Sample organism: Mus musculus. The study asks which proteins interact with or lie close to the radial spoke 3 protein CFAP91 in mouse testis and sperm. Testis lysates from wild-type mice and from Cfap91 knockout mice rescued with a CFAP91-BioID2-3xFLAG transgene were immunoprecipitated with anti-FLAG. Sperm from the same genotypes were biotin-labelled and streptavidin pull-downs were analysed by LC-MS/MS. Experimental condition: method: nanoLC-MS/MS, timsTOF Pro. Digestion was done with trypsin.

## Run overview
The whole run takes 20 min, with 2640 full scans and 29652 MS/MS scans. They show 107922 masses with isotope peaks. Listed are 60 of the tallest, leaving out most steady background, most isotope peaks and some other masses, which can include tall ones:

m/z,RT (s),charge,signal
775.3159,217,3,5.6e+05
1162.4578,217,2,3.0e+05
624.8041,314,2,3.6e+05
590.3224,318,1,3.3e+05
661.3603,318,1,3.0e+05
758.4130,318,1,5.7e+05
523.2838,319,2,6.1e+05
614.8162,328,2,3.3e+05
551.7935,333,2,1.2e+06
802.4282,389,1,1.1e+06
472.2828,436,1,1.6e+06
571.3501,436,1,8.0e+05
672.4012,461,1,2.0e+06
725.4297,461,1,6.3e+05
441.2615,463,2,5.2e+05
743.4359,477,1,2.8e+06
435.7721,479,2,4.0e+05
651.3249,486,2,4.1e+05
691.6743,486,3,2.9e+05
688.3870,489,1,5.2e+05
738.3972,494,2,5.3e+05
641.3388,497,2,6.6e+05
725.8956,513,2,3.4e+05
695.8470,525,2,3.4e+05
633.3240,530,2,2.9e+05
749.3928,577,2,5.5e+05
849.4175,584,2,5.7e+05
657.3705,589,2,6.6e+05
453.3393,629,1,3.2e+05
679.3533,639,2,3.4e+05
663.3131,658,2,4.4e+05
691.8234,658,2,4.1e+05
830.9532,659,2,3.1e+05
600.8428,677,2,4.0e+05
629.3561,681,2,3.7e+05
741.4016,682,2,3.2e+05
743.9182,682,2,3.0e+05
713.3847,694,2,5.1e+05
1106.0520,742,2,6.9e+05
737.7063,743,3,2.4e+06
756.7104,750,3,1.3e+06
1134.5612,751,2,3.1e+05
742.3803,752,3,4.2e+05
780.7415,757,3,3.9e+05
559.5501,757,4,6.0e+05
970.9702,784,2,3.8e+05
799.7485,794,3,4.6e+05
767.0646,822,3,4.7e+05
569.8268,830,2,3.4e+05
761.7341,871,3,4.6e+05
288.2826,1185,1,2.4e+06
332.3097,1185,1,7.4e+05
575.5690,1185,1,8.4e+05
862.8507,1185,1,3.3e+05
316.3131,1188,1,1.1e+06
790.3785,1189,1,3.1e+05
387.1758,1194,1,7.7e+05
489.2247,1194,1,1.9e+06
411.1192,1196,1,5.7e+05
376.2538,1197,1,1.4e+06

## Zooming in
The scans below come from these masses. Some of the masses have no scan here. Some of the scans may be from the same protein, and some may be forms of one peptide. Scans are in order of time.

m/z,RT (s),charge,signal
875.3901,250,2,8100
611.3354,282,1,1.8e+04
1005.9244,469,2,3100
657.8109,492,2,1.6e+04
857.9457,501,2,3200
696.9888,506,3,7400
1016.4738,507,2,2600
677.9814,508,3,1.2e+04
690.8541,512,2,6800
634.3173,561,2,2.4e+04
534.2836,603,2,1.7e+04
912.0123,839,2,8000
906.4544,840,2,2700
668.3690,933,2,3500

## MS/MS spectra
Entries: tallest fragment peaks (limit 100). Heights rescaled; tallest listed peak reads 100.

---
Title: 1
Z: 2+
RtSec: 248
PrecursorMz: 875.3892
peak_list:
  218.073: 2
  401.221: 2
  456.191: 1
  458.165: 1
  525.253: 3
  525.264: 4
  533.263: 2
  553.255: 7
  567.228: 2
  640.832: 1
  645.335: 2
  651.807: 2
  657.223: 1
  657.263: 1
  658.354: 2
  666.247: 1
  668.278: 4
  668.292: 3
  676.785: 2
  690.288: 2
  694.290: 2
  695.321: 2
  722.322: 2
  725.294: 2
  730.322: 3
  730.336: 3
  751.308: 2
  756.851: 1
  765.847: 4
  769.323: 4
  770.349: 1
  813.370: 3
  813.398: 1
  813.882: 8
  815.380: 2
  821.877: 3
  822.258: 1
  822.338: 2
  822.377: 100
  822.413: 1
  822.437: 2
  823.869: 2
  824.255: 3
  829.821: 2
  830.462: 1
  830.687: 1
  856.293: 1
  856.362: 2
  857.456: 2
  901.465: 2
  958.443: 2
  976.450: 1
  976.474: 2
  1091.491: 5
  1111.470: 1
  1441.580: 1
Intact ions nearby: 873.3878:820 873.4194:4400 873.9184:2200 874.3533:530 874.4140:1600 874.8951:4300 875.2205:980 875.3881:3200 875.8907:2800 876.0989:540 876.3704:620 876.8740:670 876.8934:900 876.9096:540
Peak labels: none made
Plausible peptides: no confident match

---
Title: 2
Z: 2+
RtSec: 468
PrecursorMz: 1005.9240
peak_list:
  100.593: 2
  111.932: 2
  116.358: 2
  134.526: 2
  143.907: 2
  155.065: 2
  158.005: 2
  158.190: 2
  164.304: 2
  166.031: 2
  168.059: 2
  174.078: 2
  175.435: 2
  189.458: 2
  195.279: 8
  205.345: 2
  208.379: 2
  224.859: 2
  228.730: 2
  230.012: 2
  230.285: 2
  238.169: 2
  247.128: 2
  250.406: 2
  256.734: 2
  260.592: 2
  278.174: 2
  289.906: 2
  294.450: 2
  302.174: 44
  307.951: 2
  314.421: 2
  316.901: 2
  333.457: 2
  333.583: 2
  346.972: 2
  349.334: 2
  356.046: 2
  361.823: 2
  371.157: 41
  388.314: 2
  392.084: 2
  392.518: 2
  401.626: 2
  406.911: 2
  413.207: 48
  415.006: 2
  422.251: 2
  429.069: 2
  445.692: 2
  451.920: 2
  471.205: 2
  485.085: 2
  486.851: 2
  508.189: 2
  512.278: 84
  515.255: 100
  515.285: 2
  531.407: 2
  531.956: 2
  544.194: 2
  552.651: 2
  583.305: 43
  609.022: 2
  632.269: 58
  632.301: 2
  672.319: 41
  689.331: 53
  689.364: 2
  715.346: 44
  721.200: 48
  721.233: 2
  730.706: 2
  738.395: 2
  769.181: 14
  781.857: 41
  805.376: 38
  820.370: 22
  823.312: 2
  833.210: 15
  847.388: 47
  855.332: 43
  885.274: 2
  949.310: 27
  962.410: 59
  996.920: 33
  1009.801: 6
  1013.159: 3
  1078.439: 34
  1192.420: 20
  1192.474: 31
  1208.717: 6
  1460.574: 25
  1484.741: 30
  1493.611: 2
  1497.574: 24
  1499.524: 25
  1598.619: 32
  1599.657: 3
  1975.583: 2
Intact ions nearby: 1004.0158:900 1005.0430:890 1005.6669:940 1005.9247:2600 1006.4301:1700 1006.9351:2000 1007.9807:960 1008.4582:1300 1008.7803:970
Peak labels: 413.207 [b3+]; 512.278 [b4+]; 515.255 [y4+]; 672.319 [b5+]; 689.331 [y6+]; 847.388 [y8+]; 855.332 [y15-NH3++]; 962.410 [y9+]; 996.920 [precursor-H2O++]; 1192.474 [y11+]; 1598.619 [y14+]
Plausible peptides:
1. (cam)-LNQVC(cam)FDDDGTSSPQDR, medium, 75%
Source protein: Nuclear pore complex protein Nup93 (Nup93, Q8BJ71), if the peptide is right

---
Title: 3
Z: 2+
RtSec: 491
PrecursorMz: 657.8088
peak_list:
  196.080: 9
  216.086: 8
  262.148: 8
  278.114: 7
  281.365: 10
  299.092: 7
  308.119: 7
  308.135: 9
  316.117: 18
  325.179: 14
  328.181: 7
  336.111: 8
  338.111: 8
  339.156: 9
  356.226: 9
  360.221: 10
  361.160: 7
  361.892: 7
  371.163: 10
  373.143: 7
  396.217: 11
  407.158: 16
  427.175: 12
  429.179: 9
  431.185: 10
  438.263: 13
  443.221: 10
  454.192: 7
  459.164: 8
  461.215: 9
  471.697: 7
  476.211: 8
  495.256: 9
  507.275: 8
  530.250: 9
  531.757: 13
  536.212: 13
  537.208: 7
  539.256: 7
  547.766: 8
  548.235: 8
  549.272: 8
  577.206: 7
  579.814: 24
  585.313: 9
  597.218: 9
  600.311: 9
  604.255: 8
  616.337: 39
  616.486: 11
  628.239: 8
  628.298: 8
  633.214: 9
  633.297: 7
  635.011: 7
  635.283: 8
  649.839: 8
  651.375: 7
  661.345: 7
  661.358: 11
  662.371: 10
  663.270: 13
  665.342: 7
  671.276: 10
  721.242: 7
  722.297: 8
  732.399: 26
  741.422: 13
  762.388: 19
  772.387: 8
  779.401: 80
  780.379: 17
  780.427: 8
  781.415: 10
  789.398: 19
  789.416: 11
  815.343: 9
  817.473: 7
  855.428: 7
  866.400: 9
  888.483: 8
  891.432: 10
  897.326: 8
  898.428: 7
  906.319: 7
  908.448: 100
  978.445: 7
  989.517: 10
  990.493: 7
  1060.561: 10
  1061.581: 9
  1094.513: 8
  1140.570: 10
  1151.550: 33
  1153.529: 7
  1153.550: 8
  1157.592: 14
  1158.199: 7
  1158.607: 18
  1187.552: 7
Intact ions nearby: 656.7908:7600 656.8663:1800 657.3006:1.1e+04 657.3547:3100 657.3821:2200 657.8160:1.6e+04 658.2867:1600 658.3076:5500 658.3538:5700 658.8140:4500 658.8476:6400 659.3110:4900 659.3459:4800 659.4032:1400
Peak labels: 356.226 [y3-H2O+]; 371.163 [int. NQQ]; 536.212 [b4+]; 539.256 [y8-NH3++]; 547.766 [y8++]; 616.337 [y5+]; 762.388 [y6-NH3+]; 779.401 [y6+]; 891.432 [y7-NH3+]; 908.448 [y7+]; 1094.513 [y8+]; 1151.550 [y9+]
Plausible peptides:
1. YGWEYNQQVK, high, 99%
Source protein: Thioredoxin reductase 3 (Txnrd3, Q99MD6)

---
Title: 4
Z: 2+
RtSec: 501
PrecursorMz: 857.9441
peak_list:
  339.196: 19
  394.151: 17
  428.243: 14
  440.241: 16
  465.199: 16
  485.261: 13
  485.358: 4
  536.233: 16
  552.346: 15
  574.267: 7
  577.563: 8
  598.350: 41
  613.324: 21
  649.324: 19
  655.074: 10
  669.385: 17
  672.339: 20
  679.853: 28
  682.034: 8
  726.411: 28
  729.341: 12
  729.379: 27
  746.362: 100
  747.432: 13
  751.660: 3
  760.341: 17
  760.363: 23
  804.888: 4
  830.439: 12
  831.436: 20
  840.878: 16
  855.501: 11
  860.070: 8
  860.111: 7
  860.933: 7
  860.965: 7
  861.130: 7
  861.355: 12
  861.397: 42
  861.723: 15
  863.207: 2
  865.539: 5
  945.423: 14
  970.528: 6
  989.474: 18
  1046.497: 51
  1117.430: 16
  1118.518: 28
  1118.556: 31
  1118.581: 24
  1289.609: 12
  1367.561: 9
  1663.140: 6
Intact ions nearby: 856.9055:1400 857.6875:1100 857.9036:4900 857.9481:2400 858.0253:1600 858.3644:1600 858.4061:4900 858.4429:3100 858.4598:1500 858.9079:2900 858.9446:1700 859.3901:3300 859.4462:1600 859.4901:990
Peak labels: 339.196 [b3-H2O+]; 428.243 [b4+]; 485.261 [b5+]; 598.350 [b6+]; 669.385 [b7+]; 679.853 [y13++]; 726.411 [b8+]; 729.341 [y6-NH3+]; 729.379 [y14++]; 746.362 [y6+]; 861.397 [y7+]; 989.474 [y8+]; 1046.497 [y9+]
Plausible peptides:
1. (cam)-VTVAGLAGKDPVQC(cam)SR, medium, 75%
Source protein: Parkinson disease protein 7 homolog (Park7, Q99LX0), if the peptide is right

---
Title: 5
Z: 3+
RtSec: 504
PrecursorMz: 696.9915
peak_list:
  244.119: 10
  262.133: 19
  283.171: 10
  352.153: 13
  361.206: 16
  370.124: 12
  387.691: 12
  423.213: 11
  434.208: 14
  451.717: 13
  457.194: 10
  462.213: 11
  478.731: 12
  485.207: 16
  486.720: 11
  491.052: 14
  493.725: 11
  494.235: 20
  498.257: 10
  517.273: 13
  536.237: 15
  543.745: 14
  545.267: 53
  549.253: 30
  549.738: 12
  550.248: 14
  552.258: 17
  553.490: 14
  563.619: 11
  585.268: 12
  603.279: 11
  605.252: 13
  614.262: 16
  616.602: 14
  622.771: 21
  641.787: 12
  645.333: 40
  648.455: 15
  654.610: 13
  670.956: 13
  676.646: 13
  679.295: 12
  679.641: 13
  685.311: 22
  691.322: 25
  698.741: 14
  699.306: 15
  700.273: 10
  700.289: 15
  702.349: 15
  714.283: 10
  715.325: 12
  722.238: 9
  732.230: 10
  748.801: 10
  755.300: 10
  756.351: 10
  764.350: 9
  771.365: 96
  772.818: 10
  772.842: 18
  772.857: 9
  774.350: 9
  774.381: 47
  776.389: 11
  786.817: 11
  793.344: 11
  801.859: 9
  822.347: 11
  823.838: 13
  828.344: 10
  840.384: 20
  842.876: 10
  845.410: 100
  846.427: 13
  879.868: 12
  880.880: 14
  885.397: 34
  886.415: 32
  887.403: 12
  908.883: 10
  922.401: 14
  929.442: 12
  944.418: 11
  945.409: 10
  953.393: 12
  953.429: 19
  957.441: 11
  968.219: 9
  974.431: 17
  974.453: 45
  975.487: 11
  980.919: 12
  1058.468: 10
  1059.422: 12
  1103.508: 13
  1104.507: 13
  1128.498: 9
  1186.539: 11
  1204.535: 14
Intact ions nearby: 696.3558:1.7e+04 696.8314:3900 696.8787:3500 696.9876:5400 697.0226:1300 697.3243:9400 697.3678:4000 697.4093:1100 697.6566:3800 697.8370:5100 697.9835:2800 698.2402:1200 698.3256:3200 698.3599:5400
Peak labels: 283.171 [b2+]; 361.206 [y3+]; 387.691 [y6++]; 423.213 [y7++]; 434.208 [b7-H2O++]; 478.731 [y8-H2O++]; 485.207 [b8-NH3++]; 493.725 [b8++]; 498.257 [y4+]; 517.273 [a4+]; 543.745 [y9-NH3++]; 545.267 [b4+]; 549.253 [b9-H2O++]; 549.738 [b9-NH3++]; 552.258 [y9++]; 614.262 [b10-NH3++]; 622.771 [b10++]; 645.333 [y5+]; 691.322 [precursor-NH3+++]; 700.273 [int. PENTEE]; 700.289 [int. PFDPEN]; 715.325 [y12-H2O++]; 756.351 [y6-H2O+]; 771.365 [b6+]; 772.842 [y13++]; 774.381 [y6+]; 845.410 [y7+]; 885.397 [b7+]; 957.441 [y8-NH3+]; 974.453 [y8+]; 1103.508 [y9+]; 1104.507 [y9+ 13C]; 1186.539 [y10-H2O+]; 1204.535 [y10+]
Plausible peptides:
1. (cam)-KPFDPENTEEAEFHVDK, low, 55%
2. KPFD(cam)PENTEEAEFHVDK, very low, 15%
The site of the modification is ambiguous.
Source protein: Alpha-1-antitrypsin 1-2 (Serpina1b, P22599), if the peptide is right

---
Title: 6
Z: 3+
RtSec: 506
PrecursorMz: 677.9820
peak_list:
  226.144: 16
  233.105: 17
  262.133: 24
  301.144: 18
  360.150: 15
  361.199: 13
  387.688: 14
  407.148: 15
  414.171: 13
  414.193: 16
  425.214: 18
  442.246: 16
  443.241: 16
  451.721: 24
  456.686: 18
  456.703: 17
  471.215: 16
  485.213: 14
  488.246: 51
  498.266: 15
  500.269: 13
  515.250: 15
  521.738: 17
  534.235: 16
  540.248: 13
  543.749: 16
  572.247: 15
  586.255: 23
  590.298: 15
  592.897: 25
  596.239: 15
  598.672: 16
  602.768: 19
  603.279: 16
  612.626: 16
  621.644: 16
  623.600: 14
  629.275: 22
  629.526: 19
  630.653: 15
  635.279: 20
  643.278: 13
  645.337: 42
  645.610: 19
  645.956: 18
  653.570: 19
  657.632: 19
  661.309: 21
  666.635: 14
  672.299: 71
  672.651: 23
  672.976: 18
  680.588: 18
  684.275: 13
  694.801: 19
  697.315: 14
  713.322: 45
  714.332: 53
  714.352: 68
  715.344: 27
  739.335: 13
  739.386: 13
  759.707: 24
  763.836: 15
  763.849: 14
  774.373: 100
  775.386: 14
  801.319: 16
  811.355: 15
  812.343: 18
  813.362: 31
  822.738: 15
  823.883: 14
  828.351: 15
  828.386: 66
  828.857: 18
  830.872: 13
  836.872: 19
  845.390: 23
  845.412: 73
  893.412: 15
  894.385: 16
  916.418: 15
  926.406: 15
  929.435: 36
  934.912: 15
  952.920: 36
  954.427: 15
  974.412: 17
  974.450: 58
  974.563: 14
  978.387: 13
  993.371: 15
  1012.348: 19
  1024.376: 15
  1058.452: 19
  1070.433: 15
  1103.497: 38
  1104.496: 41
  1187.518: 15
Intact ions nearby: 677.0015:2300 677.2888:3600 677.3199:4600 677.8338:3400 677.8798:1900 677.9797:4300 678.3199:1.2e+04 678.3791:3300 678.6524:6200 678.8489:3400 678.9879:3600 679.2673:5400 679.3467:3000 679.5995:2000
Peak labels: 387.688 [y6++]; 456.703 [b8-NH3++]; 471.215 [b4-NH3+]; 485.213 [int. AEFH]; 488.246 [b4+]; 498.266 [y4+]; 543.749 [y9-NH3++]; 602.768 [y10++]; 635.279 [y16+++]; 645.337 [y5+]; 672.299 [precursor-NH3+++]; 697.315 [b6-NH3+]; 714.352 [b6+]; 763.836 [y13-H2O++]; 774.373 [y6+]; 811.355 [b7-NH3+]; 828.386 [b7+]; 845.412 [y7+]; 929.435 [b8+]; 934.912 [b16-NH3++]; 974.450 [y8+]; 1103.497 [y9+]; 1104.496 [y9+ 13C]; 1187.518 [b10+]
Plausible peptides:
1. KPFDPENTEEAEFHVDK, high, 99%
Source protein: Alpha-1-antitrypsin 1-2 (Serpina1b, P22599)

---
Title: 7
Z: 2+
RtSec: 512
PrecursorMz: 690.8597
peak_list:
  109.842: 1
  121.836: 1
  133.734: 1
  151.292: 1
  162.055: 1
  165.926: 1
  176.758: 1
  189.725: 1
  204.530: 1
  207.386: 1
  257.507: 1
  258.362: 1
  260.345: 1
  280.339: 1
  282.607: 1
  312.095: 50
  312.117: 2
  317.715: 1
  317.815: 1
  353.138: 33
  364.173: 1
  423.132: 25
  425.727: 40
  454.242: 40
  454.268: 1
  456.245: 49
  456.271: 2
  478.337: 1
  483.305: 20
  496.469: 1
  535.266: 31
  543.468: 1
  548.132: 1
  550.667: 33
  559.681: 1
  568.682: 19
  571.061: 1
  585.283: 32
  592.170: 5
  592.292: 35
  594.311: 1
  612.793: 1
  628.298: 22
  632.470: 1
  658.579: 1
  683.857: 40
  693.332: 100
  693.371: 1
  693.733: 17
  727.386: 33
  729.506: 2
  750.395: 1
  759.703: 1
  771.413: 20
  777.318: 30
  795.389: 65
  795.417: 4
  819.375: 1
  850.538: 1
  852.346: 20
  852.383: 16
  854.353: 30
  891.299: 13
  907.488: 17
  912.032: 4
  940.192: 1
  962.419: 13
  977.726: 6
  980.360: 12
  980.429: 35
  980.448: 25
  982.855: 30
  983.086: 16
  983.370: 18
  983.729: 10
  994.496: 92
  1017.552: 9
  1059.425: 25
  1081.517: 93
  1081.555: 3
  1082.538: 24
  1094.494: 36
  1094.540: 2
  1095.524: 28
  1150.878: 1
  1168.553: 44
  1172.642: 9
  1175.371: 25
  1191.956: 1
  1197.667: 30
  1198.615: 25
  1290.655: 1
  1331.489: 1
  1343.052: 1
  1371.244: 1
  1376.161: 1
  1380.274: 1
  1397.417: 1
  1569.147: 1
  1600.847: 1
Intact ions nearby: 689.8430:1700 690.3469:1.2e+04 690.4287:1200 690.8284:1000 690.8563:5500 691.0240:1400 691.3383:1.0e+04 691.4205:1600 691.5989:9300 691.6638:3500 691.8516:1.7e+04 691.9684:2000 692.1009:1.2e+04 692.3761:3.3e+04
Peak labels: 454.242 [y8++]; 456.245 [b5-H2O+]; 535.266 [y4+]; 592.292 [y5+]; 693.332 [y6+]; 771.413 [b8-H2O+]; 994.496 [y9+]; 1081.517 [y10+]; 1168.553 [y11+]
Plausible peptides:
1. VLSSSLTTGC(cam)SLR, high, 99%
Source protein: N-alpha-acetyltransferase 30 (Naa30, B7ZWG0)

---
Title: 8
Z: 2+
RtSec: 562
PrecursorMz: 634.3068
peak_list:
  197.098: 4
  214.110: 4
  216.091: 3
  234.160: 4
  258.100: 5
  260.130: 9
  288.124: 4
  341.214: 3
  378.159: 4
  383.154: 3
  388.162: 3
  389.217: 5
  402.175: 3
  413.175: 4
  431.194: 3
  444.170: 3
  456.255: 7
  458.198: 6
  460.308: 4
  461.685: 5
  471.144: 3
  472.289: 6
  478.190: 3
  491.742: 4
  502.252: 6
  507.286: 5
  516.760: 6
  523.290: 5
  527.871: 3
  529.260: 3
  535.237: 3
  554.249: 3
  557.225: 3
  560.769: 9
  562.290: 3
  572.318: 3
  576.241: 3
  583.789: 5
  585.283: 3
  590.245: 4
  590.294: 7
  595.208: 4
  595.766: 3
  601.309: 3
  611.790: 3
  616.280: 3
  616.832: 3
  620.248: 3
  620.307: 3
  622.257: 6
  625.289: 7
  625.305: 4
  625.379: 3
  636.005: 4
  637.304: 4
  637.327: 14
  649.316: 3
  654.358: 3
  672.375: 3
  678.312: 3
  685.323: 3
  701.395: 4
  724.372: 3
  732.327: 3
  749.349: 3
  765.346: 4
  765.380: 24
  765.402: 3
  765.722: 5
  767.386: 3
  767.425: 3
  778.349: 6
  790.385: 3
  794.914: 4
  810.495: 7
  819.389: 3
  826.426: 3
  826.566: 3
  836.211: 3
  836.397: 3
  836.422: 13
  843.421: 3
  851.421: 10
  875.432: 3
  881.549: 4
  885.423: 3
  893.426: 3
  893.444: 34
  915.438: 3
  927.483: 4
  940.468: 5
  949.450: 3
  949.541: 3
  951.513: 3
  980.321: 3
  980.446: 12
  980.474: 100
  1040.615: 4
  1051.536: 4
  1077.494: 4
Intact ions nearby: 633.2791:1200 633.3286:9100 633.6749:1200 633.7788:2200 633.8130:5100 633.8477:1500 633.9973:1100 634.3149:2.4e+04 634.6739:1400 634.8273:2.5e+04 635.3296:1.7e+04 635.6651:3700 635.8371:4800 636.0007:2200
Peak labels: 402.175 [int. WSGA]; 620.307 [y5-NH3+]; 625.305 [precursor-H2O++]; 637.327 [y5+]; 765.380 [y6+]; 778.349 [b7+]; 819.389 [y7-NH3+]; 836.422 [y7+]; 875.432 [y8-H2O+]; 893.444 [y8+]; 980.474 [y9+]
Plausible peptides:
1. TWSGAQFVSER, high, 99%
Source protein: ATP-dependent RNA helicase TDRD9 (Tdrd9, Q14BI7)

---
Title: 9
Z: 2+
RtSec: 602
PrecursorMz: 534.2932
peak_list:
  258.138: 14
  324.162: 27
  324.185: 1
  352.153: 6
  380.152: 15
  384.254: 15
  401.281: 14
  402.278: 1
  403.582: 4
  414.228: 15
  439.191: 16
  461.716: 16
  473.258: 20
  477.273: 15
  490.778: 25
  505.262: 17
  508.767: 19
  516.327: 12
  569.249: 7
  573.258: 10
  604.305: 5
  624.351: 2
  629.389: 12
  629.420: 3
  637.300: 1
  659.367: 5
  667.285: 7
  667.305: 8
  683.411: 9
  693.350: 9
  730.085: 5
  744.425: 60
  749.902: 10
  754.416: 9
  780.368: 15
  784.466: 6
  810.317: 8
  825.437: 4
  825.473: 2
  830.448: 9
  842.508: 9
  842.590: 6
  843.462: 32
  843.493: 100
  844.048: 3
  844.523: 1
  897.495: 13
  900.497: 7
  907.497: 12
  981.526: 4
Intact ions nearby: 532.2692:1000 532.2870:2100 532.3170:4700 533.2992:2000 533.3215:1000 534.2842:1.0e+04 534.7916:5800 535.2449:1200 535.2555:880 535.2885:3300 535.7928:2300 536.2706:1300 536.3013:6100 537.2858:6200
Peak labels: 324.162 [b3+]; 384.254 [y3-NH3+]; 401.281 [y3+]; 439.191 [b4+]; 490.778 [y8++]; 629.389 [y5+]; 667.305 [b6+]; 744.425 [y6+]; 825.473 [y7-H2O+]; 843.493 [y7+]
Plausible peptides:
1. SHVDLDLLR, high, 99%
Source protein: ATP-dependent RNA helicase TDRD9 (Tdrd9, Q14BI7)

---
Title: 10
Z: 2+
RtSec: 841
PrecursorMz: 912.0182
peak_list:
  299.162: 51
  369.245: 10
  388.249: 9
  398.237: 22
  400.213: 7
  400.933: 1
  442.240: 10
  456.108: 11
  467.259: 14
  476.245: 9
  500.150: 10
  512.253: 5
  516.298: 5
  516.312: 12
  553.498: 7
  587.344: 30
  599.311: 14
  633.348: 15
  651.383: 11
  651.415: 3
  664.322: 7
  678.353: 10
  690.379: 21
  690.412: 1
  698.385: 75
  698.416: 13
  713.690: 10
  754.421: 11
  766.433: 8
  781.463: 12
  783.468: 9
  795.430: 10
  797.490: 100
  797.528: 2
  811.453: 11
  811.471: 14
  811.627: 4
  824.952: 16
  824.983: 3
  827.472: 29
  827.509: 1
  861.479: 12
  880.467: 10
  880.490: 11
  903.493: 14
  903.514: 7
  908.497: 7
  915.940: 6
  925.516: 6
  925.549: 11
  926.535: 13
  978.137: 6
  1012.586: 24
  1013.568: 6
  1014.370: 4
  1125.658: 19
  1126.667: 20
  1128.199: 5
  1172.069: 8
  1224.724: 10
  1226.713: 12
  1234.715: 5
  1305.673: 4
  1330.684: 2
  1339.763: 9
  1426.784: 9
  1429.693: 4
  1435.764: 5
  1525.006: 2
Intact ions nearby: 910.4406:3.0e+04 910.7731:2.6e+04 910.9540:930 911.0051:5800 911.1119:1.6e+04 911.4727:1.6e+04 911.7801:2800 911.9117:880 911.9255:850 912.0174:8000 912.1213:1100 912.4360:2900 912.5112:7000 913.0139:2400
Peak labels: 388.249 [y4+]; 398.237 [b3+]; 467.259 [b4-H2O+]; 516.312 [y5+]; 587.344 [y6+]; 599.311 [b5+]; 698.385 [b6+]; 754.421 [y15-NH3++]; 783.468 [a7+]; 797.490 [y8+]; 811.471 [b7+]; 880.490 [b8-H2O+]; 903.514 [precursor-NH3++]; 925.549 [y9+]; 1012.586 [y10+]; 1125.658 [y11+]; 1126.667 [y11+ 13C]; 1224.724 [y12+]; 1435.764 [b13+]
Plausible peptides:
1. (cam)-LQVSNVLSQPLAQAAVK, medium, 75%
Source protein: Dolichyl-diphosphooligosaccharide--protein glycosyltransferase subunit 2 (Rpn2, Q9DBG6), if the peptide is right

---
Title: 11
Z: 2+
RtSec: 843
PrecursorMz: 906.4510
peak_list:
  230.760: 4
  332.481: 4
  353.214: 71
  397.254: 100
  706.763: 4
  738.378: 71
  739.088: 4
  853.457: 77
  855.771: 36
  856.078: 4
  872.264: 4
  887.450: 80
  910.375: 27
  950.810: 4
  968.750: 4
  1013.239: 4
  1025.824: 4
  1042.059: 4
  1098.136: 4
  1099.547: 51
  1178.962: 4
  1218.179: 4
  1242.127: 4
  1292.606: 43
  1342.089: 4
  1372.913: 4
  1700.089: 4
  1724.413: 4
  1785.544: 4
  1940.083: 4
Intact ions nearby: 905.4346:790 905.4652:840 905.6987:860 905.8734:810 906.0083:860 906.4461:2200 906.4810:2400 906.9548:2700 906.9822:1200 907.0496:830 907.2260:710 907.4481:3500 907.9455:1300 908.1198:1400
Peak labels: 397.254 [y3+]; 887.450 [y7+]; 1292.606 [y11+]
Plausible peptides:
1. GVTYVNSFGEFVDLHK, low, 60%
Source protein: Thioredoxin reductase 3 (Txnrd3, Q99MD6), if the peptide is right

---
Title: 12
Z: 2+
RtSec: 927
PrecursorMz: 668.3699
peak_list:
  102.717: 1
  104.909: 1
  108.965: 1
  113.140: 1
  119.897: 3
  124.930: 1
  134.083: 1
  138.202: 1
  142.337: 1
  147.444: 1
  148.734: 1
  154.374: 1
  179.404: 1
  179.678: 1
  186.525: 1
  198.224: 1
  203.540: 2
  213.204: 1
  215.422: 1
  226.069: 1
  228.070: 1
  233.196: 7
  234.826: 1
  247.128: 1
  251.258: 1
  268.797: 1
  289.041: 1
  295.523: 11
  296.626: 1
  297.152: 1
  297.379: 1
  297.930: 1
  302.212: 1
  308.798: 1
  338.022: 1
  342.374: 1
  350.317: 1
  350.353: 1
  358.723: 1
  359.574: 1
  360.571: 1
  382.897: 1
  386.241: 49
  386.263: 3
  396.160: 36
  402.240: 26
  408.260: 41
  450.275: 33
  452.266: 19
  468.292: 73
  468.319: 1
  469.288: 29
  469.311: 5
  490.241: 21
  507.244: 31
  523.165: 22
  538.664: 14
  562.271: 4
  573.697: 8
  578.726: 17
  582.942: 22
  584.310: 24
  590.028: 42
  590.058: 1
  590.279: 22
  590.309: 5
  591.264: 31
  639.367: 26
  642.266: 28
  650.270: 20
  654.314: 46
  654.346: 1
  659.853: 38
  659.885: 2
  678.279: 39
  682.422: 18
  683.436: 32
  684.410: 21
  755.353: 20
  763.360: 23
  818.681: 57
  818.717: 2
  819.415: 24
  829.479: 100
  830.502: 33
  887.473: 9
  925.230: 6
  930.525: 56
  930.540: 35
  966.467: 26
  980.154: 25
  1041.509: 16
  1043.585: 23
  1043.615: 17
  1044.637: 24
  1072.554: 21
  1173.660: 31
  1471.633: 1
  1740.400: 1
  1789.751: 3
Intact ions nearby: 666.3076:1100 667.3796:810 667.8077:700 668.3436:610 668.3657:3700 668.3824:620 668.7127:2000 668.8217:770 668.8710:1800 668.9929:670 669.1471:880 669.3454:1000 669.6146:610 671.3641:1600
Peak labels: 468.292 [y4+]; 507.244 [b4+]; 654.314 [b5+]; 659.853 [precursor-NH3++]; 682.422 [y6+]; 755.353 [b6+]; 829.479 [y7+]; 930.540 [y8+]; 1043.615 [y9+]
Plausible peptides:
1. YEITFTLPPVR, high, 98%
Source protein: Adipose-secreted signaling protein (Adissp, Q9D1K7)

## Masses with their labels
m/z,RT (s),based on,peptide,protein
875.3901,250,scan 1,no label,-
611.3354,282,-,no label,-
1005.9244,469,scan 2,(cam)-LNQVC(cam)FDDDGTSSPQDR (uncertain),"Nup93, if the peptide is right"
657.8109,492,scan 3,YGWEYNQQVK,Txnrd3
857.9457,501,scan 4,(cam)-VTVAGLAGKDPVQC(cam)SR (uncertain),"Park7, if the peptide is right"
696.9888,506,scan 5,(cam)-KPFDPENTEEAEFHVDK (uncertain),"Serpina1b, if the peptide is right"
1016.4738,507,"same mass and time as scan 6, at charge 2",KPFDPENTEEAEFHVDK,Serpina1b
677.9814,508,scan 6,KPFDPENTEEAEFHVDK,Serpina1b
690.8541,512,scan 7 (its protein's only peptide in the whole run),VLSSSLTTGC(cam)SLR,Naa30 (rests on one peptide)
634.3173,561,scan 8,TWSGAQFVSER,Tdrd9
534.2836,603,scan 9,SHVDLDLLR,Tdrd9
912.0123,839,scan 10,(cam)-LQVSNVLSQPLAQAAVK (uncertain),"Rpn2, if the peptide is right"
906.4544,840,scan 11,GVTYVNSFGEFVDLHK (uncertain),"Txnrd3, if the peptide is right"
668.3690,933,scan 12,YEITFTLPPVR,Adissp

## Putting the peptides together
- Scans 8 and 9: 2 peptides of ATP-dependent RNA helicase TDRD9 (Tdrd9, Q14BI7). These scans cover residues 376-386 and 988-996 of its 1383 residues.